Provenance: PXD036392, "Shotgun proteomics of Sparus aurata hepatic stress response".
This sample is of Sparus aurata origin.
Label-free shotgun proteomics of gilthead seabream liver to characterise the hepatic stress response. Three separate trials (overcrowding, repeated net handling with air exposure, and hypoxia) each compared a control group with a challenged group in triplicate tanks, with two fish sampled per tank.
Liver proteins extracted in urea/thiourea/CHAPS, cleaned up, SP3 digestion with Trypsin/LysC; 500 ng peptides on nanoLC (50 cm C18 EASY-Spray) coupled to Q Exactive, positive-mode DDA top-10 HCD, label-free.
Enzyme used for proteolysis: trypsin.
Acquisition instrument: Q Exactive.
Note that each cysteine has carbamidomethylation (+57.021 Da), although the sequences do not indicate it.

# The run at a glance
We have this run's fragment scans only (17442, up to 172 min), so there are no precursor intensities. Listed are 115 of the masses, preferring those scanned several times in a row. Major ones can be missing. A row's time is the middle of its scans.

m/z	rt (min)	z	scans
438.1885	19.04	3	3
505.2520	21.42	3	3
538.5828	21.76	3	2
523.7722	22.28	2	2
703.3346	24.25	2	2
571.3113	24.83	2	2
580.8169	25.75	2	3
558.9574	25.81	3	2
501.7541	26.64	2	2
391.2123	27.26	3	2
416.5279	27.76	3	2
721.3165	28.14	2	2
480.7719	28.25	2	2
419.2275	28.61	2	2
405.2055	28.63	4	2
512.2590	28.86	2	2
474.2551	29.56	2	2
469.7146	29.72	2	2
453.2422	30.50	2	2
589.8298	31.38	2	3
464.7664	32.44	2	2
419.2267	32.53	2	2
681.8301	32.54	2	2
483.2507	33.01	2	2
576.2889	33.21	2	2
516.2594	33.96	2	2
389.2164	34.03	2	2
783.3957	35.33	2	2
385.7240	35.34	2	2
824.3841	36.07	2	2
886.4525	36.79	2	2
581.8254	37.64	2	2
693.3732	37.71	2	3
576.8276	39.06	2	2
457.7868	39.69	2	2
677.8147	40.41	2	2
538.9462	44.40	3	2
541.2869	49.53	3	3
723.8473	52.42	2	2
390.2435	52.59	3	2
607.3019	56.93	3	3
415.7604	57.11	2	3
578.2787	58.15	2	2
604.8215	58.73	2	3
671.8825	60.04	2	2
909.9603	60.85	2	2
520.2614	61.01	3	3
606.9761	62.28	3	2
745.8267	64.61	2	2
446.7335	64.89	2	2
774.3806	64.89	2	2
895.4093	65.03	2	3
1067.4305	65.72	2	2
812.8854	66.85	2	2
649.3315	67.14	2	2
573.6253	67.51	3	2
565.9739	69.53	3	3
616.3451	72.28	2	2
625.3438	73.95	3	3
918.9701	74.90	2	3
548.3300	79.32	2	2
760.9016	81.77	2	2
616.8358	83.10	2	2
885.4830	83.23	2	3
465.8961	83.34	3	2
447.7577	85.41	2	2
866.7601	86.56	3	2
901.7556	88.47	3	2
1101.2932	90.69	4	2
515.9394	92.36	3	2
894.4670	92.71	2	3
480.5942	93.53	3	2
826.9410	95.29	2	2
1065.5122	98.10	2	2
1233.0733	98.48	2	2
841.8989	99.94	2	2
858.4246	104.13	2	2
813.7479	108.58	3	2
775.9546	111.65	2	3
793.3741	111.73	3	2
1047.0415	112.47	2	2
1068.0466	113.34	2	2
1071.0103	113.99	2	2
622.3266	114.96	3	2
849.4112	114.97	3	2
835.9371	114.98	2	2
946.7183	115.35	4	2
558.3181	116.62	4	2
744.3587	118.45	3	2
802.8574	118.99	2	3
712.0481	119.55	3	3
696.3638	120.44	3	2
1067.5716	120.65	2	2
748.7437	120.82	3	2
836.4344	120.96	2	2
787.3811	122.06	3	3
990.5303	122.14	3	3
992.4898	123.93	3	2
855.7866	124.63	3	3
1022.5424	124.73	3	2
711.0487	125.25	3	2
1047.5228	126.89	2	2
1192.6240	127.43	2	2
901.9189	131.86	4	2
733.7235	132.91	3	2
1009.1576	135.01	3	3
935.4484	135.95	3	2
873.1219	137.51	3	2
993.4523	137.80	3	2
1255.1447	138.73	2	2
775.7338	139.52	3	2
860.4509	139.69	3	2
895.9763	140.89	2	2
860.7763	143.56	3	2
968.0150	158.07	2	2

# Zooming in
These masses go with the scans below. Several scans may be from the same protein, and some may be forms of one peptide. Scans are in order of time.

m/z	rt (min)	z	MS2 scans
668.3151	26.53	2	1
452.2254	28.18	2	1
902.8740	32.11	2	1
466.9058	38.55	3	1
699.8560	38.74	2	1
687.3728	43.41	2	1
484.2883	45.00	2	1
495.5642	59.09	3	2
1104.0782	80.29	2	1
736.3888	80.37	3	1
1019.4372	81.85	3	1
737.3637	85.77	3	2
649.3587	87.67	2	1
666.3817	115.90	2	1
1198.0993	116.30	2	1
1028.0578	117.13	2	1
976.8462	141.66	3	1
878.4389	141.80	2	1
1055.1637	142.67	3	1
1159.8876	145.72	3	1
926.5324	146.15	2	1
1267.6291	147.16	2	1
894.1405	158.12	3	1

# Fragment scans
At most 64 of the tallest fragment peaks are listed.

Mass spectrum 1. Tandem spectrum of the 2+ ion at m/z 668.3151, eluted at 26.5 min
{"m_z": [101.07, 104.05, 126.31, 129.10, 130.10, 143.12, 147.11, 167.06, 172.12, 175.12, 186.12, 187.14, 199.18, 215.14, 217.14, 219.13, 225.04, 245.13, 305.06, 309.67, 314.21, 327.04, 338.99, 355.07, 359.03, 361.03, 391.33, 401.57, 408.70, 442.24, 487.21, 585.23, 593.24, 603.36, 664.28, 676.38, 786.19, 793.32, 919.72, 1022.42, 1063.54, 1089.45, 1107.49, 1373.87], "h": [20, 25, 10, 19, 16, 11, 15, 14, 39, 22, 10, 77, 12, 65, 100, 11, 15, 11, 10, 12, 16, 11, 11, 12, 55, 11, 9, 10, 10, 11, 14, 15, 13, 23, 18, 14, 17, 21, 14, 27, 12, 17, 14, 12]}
Peak labels:
imm Q 101.07
y1-H2O 129.10
y1 147.11
a2 187.14
b2 215.14
b3 314.21
y5 593.24
y6 664.28
y7 793.32
y9 1022.42
Suggested sequence: TLVTQEADEDSK (0.99)
Protein: Small ribosomal subunit protein mS31 (mrps31, A0A671YGW2)

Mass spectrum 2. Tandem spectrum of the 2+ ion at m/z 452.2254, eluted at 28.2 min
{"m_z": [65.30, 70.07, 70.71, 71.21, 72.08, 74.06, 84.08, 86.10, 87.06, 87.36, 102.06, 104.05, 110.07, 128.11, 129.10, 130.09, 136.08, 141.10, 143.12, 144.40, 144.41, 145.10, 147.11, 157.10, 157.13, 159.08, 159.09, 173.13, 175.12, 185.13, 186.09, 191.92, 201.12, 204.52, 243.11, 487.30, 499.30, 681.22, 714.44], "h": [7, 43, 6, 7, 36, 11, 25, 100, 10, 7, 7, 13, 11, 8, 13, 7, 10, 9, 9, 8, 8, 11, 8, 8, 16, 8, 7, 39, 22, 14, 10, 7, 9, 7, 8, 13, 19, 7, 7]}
Peak labels: -
Suggested sequence: not identified

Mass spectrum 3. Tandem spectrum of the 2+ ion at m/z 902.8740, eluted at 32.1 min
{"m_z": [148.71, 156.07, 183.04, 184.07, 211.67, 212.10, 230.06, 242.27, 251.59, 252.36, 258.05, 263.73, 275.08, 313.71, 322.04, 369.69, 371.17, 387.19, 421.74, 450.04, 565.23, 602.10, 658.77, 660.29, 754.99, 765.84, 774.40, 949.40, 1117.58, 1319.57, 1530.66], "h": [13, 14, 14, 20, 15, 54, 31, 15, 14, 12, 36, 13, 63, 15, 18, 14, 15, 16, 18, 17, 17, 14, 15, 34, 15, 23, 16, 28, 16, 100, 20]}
Peak labels:
internal NP 212.10
b2-NH3 258.05
b2 275.08
internal PCL 371.17
y3-H2O 387.19
y4 565.23
y11 2+ 660.29
y13 2+ 765.84
y8 949.40
y11 1319.57
y13 1530.66
Suggested sequence: CNPNPCLNNGVCEEK (0.90)
Protein: trypsin (LOC115596837, A0A671WY39)

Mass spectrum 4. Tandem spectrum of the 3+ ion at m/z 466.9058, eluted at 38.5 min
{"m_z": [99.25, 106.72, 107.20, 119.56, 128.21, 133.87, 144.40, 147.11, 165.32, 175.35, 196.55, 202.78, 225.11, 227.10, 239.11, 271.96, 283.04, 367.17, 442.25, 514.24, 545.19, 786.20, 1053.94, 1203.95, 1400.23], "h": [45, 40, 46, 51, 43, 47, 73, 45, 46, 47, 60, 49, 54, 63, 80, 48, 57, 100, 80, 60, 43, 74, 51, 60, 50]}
Peak labels:
y1 147.11
b2 239.11
b3 367.17
b4 514.24
Suggested sequence: THQFPSLSPEQK (0.90)
Protein: Fructose-bisphosphate aldolase B (aldob, P53447)

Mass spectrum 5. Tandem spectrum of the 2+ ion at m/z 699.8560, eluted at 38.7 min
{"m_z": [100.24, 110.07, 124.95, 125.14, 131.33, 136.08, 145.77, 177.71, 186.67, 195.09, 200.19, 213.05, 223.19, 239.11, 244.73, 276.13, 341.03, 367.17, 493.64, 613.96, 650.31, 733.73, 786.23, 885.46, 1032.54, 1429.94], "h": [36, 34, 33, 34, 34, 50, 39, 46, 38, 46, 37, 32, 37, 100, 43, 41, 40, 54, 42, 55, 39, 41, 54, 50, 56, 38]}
Peak labels:
imm H 110.07
b2 239.11
b3 367.17
y8 885.46
y9 1032.54
Suggested sequence: THQFPSLSPEQK (0.90)
Protein: Fructose-bisphosphate aldolase B (aldob, P53447)

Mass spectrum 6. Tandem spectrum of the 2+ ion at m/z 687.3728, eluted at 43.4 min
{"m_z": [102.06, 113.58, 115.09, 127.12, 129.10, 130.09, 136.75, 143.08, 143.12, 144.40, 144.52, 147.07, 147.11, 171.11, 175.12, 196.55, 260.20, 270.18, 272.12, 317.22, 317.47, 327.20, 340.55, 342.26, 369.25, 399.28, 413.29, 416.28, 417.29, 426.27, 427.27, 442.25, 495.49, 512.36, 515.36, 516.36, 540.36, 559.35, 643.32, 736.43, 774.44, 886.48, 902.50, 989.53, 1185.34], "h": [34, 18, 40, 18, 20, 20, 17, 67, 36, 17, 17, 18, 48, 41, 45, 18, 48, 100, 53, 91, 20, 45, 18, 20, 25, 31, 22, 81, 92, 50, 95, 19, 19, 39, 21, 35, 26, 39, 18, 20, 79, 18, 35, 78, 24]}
Peak labels:
imm E 102.06
a2 115.09
b2 143.08
y1 175.12
b3 272.12
y5 559.35
y7 774.44
y8 902.50
y9 989.53
Suggested sequence: AAELSQSQGTIIR (0.99)
Protein: Uncharacterized LOC115595801 (LOC115595801, A0A671WA99)

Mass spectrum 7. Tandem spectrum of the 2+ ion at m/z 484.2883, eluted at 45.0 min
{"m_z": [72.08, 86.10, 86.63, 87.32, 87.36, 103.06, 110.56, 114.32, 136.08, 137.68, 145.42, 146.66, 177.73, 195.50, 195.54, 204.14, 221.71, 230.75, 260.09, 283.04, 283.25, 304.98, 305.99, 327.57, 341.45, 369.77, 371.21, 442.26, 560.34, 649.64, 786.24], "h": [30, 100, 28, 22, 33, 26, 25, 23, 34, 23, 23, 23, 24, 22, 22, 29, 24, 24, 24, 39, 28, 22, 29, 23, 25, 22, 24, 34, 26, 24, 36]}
Peak labels:
imm L/I 86.10
y2 204.14
Suggested sequence: THKLGNLGK (0.60)
Protein: Zinc finger protein 536 (ZNF536, A0A671U579), if the peptide is right

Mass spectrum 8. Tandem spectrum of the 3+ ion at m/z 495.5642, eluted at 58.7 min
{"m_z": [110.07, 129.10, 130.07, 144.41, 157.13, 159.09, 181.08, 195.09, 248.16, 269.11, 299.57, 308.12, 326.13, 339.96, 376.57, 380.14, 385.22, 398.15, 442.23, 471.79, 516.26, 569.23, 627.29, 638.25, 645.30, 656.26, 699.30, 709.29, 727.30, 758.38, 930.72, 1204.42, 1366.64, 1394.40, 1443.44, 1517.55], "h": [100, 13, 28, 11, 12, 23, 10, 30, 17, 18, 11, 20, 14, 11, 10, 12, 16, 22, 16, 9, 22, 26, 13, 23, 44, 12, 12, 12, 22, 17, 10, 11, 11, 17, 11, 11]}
Peak labels: -
Suggested sequence: not identified

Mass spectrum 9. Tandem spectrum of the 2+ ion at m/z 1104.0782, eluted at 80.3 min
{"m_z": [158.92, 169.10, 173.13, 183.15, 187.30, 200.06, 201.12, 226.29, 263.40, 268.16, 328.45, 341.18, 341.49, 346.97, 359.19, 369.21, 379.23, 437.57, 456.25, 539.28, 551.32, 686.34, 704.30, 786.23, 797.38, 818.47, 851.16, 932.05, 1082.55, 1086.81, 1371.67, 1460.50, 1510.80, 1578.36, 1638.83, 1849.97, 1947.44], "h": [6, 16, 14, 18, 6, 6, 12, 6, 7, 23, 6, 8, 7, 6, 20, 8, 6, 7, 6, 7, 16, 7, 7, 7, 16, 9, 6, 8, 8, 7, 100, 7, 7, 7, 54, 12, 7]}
Peak labels:
internal PA 169.10
a2 173.13
b2 201.12
internal PAV 268.16
b4-H2O 341.18
b4 359.19
internal GTPI 369.21
internal PIPA 379.23
b5 456.25
y5-H2O 539.28
b6-H2O 551.32
y14 2+ 686.34
b9-H2O 818.47
y14 1371.67
y17 1638.83
Suggested sequence: TVGTPIPAVPGSTNTGTVPTPDK (0.60)
Protein: 26S proteasome non-ATPase regulatory subunit 1 (PSMD1, A0A671Z486), if the peptide is right

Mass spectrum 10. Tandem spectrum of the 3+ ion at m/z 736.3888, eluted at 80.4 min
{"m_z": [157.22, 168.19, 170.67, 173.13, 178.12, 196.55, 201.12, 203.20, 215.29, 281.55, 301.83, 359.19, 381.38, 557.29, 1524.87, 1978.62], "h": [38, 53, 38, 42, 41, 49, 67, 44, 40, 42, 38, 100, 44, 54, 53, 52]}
Peak labels:
a2 173.13
b2 201.12
b4 359.19
y5 557.29
Suggested sequence: TVGTPIPAVPGSTNTGTVPTPDK (0.60)
Protein: 26S proteasome non-ATPase regulatory subunit 1 (PSMD1, A0A671Z486), if the peptide is right

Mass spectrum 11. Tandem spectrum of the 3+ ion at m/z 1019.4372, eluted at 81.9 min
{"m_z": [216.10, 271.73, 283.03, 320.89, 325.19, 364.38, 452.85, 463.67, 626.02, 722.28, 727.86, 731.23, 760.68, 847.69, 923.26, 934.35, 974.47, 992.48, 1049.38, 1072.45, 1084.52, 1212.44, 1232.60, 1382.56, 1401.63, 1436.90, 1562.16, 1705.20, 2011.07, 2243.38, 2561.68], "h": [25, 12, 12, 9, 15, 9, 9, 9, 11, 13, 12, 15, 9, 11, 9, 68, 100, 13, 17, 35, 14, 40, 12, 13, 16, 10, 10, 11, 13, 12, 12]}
Peak labels:
b2 216.10
y6 722.28
internal PDCEND 731.23
y8 934.35
y9 1049.38
b11 1084.52
y10 1212.44
y12 1382.56
Suggested sequence: TNIGGKPDETAFVDNDGIYDPDCENDGK (0.90)
Protein: Epithelial cell adhesion molecule (EPCAM, A0A671V6T6)

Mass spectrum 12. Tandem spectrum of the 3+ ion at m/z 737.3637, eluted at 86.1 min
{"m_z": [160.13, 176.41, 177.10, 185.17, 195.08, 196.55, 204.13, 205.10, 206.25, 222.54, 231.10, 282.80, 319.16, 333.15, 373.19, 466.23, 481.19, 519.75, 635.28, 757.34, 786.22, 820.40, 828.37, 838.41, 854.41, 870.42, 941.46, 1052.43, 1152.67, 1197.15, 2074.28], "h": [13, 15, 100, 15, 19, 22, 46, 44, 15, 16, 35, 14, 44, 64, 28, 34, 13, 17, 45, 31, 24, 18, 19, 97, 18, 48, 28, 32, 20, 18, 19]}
Peak labels:
a2 177.10
y2 204.13
b2 205.10
y3 319.16
b3 333.15
internal PFQ 373.19
y4 466.23
internal PFQFN[+0.9840] 635.28
y7 838.41
y15 2+ 854.41
Suggested sequence: GFQVAPEHHNAAIPFQFN[+0.9840]GK (0.90)
Protein: Cytoplasmic aconitate hydratase (ACO1, A0A671UBD4)

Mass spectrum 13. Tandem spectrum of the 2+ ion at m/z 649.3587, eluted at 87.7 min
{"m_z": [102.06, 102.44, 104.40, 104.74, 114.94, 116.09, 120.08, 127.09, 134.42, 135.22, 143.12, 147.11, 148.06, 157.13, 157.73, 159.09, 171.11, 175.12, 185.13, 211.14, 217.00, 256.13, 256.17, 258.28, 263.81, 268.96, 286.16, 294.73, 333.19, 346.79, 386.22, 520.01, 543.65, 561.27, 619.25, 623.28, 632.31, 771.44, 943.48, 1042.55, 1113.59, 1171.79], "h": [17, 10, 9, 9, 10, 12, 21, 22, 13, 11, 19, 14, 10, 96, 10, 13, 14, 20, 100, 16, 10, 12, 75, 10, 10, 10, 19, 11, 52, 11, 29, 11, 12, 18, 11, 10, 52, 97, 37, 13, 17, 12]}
Peak labels:
internal AV-CO 143.12
a2 157.13
internal AV 171.11
y1 175.12
b2 185.13
internal PL 211.14
b3 256.17
y3 333.19
y7 2+ 386.22
y7 771.44
y9 943.48
y10 1042.55
y11 1113.59
Suggested sequence: AIAVGDPLLDGTR (0.99)
Protein: Aldehyde dehydrogenase 9 family, member A1a, tandem duplicate 1 (ALDH9A1, A0A671UY79)

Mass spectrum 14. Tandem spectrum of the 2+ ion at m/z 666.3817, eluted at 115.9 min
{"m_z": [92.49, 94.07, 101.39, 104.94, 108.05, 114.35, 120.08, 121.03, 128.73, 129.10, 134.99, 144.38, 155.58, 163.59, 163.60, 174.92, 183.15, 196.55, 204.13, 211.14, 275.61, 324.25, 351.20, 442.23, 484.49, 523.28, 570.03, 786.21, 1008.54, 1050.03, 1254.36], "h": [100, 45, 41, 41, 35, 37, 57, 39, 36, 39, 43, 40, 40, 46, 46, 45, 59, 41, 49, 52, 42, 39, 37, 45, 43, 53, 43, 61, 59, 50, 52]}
Peak labels:
imm F 120.08
y1-H2O 129.10
a2 183.15
y2 204.13
b2 211.14
y3 351.20
y5 523.28
y10 1008.54
Suggested sequence: LPLTGDVITAFGK (0.90)
Protein: ATP synthase peripheral stalk subunit OSCP, mitochondrial (ATP5O, A0A0F6MX75)

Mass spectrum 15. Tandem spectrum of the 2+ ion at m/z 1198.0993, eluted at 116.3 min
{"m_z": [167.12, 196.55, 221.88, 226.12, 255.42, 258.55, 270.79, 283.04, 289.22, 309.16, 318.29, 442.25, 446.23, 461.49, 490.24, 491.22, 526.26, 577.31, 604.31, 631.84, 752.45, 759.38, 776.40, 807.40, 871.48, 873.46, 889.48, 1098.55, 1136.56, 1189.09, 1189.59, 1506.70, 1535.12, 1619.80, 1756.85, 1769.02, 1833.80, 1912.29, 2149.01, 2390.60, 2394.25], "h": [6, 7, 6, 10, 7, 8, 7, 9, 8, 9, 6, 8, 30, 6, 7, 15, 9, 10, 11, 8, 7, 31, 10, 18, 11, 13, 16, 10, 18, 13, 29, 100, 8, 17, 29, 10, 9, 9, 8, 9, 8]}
Peak labels:
internal PQ 226.12
y4 446.23
b5 526.26
internal PQTIH 577.31
b7-NH3 759.38
b7 776.40
y7 807.40
b8-H2O 871.48
b8 889.48
y20 2+ 1098.55
y10 1136.56
precursor-H2O 2+ 1189.09
precursor-NH3 2+ 1189.59
y14 1506.70
y15 1619.80
y16 1756.85
Suggested sequence: QAPQTIHLPTGDTLDVFDAAER (0.90)
Protein: Cytoplasmic aconitate hydratase (ACO1, A0A671UBD4)

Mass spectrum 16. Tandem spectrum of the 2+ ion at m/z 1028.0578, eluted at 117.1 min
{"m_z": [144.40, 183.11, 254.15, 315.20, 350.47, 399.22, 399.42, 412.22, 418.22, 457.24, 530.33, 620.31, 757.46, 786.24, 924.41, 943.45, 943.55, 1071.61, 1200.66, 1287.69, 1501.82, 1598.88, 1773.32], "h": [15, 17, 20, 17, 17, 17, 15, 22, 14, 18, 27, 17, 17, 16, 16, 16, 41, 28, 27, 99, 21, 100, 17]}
Peak labels:
b2-H2O 183.11
b3-H2O 254.15
internal PTLS 399.22
b5 457.24
y4 530.33
y6 757.46
y8 943.55
y9 1071.61
y10 1200.66
y11 1287.69
y13 1501.82
y14 1598.88
Suggested sequence: LSAANPTLSEQSVNILLER (0.90)
Protein: Serine hydrolase like (A0A671YHP6)

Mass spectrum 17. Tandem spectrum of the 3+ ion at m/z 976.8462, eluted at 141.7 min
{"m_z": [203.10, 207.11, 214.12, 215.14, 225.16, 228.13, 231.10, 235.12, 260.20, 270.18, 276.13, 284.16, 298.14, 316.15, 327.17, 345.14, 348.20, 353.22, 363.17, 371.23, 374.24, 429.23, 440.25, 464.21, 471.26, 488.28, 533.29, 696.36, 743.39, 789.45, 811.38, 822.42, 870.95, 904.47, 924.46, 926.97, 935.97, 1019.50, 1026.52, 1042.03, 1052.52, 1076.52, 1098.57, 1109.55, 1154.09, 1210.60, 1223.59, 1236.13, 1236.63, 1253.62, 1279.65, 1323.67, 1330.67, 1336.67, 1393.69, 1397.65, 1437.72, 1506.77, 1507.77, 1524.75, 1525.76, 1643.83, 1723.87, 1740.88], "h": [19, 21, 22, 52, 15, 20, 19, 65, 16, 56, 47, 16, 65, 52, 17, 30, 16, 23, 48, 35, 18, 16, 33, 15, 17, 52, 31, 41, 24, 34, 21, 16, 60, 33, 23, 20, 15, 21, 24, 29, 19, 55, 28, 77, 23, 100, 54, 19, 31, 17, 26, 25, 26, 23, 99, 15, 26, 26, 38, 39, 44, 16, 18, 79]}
Peak labels:
internal TT 203.10
internal NV 214.12
internal LT 215.14
internal IN 228.13
internal PH 235.12
y2 260.20
b3 270.18
internal FQ 276.13
internal PHL 348.20
b4-H2O 353.22
internal SFQ 363.17
b4 371.23
y3 374.24
b5-H2O 440.25
internal TSFQ 464.21
y4-NH3 471.26
y4 488.28
y7 789.45
y15 2+ 822.42
y16 2+ 870.95
y8 904.47
y9 1019.50
y19 2+ 1042.03
y10 1076.52
y20 2+ 1098.57
y21-NH3 2+ 1154.09
y11 1223.59
y22 2+ 1236.13
y22 2+ isotope 1236.63
y23 2+ 1279.65
y12 1336.67
y13 1393.69
y14 1506.77
y14 isotope 1507.77
y15 1643.83
y16-NH3 1723.87
y16 1740.88
Suggested sequence: GVLTSFQINVEPHLGLFGDDTTVNNIK (0.99)
Protein: Vitelline membrane outer layer 1 homolog (VMO1, A0A671WFK5)

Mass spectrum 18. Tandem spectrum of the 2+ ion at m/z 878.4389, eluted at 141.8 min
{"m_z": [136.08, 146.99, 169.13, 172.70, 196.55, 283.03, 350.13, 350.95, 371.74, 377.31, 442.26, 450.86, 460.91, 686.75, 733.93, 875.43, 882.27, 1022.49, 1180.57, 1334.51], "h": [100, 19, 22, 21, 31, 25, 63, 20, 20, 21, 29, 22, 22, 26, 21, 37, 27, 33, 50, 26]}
Peak labels:
imm Y 136.08
b3 350.13
y8 875.43
y9 1022.49
y11 1180.57
Suggested sequence: ADYIISAFGSMLNEPK (0.90)
Protein: Dihydropyrimidine dehydrogenase [NADP(+)] (DPYD, A0A671UTQ1)

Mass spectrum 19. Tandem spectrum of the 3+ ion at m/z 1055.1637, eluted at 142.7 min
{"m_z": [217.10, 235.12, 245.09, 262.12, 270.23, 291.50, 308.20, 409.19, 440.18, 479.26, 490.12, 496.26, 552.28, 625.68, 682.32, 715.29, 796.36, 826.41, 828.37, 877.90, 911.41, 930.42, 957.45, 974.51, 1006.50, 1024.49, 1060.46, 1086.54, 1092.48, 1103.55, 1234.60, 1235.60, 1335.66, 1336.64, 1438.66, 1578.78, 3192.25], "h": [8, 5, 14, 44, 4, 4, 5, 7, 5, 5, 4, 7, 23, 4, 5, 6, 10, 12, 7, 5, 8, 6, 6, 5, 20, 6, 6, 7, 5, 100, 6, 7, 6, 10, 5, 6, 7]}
Peak labels:
internal PH 235.12
b2-NH3 245.09
b2 262.12
internal PPI 308.20
b3 409.19
internal PPING 479.26
y4 496.26
y10 2+ 552.28
y6 682.32
internal PHGYME 715.29
y7 796.36
y9 1006.50
y10-NH3 1086.54
y10 1103.55
y11 1234.60
y11 isotope 1235.60
Suggested sequence: FNFSQTYIPHGYMELTMPPINGEFAMK (0.90)
Protein: Kynurenine 3-monooxygenase (KMO, A0A671TRG2)

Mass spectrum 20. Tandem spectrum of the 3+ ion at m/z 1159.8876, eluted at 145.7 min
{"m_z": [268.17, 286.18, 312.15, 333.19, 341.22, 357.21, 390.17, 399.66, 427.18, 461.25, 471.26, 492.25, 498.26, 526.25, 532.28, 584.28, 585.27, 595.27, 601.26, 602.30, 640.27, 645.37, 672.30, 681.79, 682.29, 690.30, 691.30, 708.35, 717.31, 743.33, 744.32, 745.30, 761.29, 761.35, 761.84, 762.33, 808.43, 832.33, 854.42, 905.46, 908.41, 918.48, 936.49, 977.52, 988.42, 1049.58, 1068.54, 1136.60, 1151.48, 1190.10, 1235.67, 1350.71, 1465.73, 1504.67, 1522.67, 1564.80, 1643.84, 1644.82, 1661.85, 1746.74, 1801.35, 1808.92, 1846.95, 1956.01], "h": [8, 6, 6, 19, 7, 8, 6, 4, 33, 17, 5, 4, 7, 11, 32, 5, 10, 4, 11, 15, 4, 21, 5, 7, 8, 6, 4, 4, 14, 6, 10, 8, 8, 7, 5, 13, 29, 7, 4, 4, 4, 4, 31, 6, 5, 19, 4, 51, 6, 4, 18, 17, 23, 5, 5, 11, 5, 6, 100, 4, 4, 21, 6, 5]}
Peak labels:
b3-H2O 268.17
b3 286.18
internal PVD 312.15
y3 333.19
b4 357.21
internal PEY 390.17
internal PVDD 427.18
y4 461.25
b5 471.26
internal PVDDV 526.25
y5 532.28
b6-H2O 584.28
b6-NH3 585.27
b6 602.30
y6 645.37
b7-H2O 744.32
b7-NH3 745.30
b7 762.33
y7 808.43
y8-H2O 918.48
y8 936.49
b9 988.42
y9 1049.58
y10 1136.60
b10 1151.48
y11 1235.67
y12 1350.71
y13 1465.73
b15-H2O 1504.67
b15 1522.67
y14 1564.80
y15-H2O 1643.84
y15-NH3 1644.82
y15 1661.85
y16 1808.92
Suggested sequence: ATIANMCPEYGATAAFFPVDDVSIQYLAQTGR (0.99)
Protein: Cytoplasmic aconitate hydratase (ACO1, A0A671UBD4)

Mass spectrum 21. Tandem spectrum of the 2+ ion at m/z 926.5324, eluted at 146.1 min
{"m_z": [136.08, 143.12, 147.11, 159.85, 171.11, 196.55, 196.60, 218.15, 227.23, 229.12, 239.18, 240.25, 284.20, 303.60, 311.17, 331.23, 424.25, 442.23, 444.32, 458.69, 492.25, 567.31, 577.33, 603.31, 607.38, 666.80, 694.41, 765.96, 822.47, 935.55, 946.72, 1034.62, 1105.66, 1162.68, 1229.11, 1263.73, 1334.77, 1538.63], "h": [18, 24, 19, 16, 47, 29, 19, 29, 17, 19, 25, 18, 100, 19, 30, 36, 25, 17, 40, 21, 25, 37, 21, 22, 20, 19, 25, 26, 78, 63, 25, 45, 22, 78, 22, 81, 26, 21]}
Peak labels:
imm Y 136.08
a2 143.12
y1 147.11
b2 171.11
y2 218.15
b3 284.20
y3 331.23
y4 444.32
y5 607.38
y6 694.41
y8 822.47
y9 935.55
y10 1034.62
y11 1105.66
y12 1162.68
y13 1263.73
y14 1334.77
Suggested sequence: GLLFSATGAVLGASYLLAK (0.99)
Protein: Kynurenine 3-monooxygenase (KMO, A0A671TRG2)

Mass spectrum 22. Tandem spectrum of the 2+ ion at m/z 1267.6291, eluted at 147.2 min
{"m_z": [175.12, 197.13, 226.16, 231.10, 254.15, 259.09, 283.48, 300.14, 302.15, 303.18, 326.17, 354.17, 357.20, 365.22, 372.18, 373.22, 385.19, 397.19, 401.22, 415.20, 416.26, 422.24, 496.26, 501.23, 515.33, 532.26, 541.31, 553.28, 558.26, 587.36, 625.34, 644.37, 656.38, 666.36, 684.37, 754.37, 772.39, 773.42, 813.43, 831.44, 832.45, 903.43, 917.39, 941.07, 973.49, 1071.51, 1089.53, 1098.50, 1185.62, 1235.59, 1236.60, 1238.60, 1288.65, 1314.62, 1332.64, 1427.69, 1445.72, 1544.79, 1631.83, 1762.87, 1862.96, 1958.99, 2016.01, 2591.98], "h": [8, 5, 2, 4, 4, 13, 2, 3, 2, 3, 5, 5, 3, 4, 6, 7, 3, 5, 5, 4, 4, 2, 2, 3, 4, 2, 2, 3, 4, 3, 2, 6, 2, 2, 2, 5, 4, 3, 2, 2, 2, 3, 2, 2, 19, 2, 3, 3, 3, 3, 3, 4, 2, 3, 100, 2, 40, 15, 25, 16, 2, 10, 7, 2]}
Peak labels:
y1 175.12
internal PV 197.13
a2 231.10
internal GPV 254.15
b2 259.09
internal FGP 302.15
y2 303.18
b3-H2O 354.17
b3 372.18
internal GPVM 385.19
internal FGPV 401.22
internal PVMS 415.20
y3 416.26
b4-H2O 501.23
y4 515.33
b5-H2O 558.26
y5 644.37
b7-H2O 754.37
b7 772.39
y6 773.42
b8 903.43
y8 973.49
b10-H2O 1071.51
b10 1089.53
y10 1235.59
y10 isotope 1236.60
y11-H2O 1314.62
y11 1332.64
y12 1445.72
y13 1544.79
y14 1631.83
y15 1762.87
y17 1958.99
y18 2016.01
Suggested sequence: EEIFGPVMSVLPFDAEEEVIQR (0.99)
Protein: Aldehyde dehydrogenase 9 family, member A1a, tandem duplicate 1 (ALDH9A1, A0A671UY79)

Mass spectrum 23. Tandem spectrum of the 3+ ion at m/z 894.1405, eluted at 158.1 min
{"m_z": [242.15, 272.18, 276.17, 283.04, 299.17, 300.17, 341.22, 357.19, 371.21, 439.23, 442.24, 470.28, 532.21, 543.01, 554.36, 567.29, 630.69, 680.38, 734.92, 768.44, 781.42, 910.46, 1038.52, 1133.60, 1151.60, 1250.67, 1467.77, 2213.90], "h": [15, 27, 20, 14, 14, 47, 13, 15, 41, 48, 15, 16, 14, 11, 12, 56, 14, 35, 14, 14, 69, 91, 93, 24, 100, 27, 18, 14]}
Peak labels:
internal IQ 242.15
a2 272.18
y2 276.17
internal ANI 299.17
b2 300.17
internal NIL 341.22
internal WAV 357.19
b3 371.21
y3 439.23
b4 470.28
y4 567.29
y5 680.38
b7 768.44
y6 781.42
y7 910.46
y8 1038.52
y9-H2O 1133.60
y9 1151.60
y10 1250.67
Suggested sequence: LWAVANILTTMDTVIQETIQYTR (0.99)
Protein: Zgc:85777 (zgc:85777, A0A671TMC3)

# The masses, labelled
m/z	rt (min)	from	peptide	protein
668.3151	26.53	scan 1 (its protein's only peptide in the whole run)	TLVTQEADEDSK	mrps31 (rests on one peptide)
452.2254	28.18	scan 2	not assigned	-
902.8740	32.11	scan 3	CNPNPCLNNGVCEEK	trypsin (A0A671WY39)
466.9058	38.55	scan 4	THQFPSLSPEQK	aldob
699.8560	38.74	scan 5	THQFPSLSPEQK	aldob
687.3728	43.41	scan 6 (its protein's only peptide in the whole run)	AAELSQSQGTIIR	Uncharacterized LOC115595801 (A0A671WA99) (rests on one peptide)
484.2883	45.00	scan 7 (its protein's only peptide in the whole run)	THKLGNLGK (uncertain)	ZNF536, if the peptide is right (rests on one peptide)
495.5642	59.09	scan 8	not assigned	-
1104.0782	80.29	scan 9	TVGTPIPAVPGSTNTGTVPTPDK (uncertain)	PSMD1, if the peptide is right
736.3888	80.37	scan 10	TVGTPIPAVPGSTNTGTVPTPDK (uncertain)	PSMD1, if the peptide is right
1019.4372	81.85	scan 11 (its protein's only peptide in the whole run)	TNIGGKPDETAFVDNDGIYDPDCENDGK	EPCAM (rests on one peptide)
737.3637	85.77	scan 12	GFQVAPEHHNAAIPFQFN[+0.9840]GK	ACO1
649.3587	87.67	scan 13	AIAVGDPLLDGTR	ALDH9A1
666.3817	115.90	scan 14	LPLTGDVITAFGK	ATP5O
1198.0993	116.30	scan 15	QAPQTIHLPTGDTLDVFDAAER	ACO1
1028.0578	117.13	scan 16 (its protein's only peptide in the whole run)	LSAANPTLSEQSVNILLER	Serine hydrolase like (A0A671YHP6) (rests on one peptide)
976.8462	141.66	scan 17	GVLTSFQINVEPHLGLFGDDTTVNNIK	VMO1
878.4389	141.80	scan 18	ADYIISAFGSMLNEPK	DPYD
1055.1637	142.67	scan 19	FNFSQTYIPHGYMELTMPPINGEFAMK	KMO
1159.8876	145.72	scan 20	ATIANMCPEYGATAAFFPVDDVSIQYLAQTGR	ACO1
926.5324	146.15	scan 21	GLLFSATGAVLGASYLLAK	KMO
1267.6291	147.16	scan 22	EEIFGPVMSVLPFDAEEEVIQR	ALDH9A1
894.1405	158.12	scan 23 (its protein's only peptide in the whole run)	LWAVANILTTMDTVIQETIQYTR	Zgc:85777 (A0A671TMC3) (rests on one peptide)

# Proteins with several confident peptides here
- Scans 12, 15 and 20: 3 peptides of Cytoplasmic aconitate hydratase (ACO1, A0A671UBD4). These scans cover residues 307-338, 414-433 and 750-771 of its 903 residues.
- Scans 13 and 22: 2 peptides of Aldehyde dehydrogenase 9 family, member A1a, tandem duplicate 1 (ALDH9A1, A0A671UY79). These scans cover residues 448-460 and 524-545 of its 628 residues.
- Scans 19 and 21: 2 peptides of Kynurenine 3-monooxygenase (KMO, A0A671TRG2). These scans cover residues 186-212 and 428-446 of its 471 residues.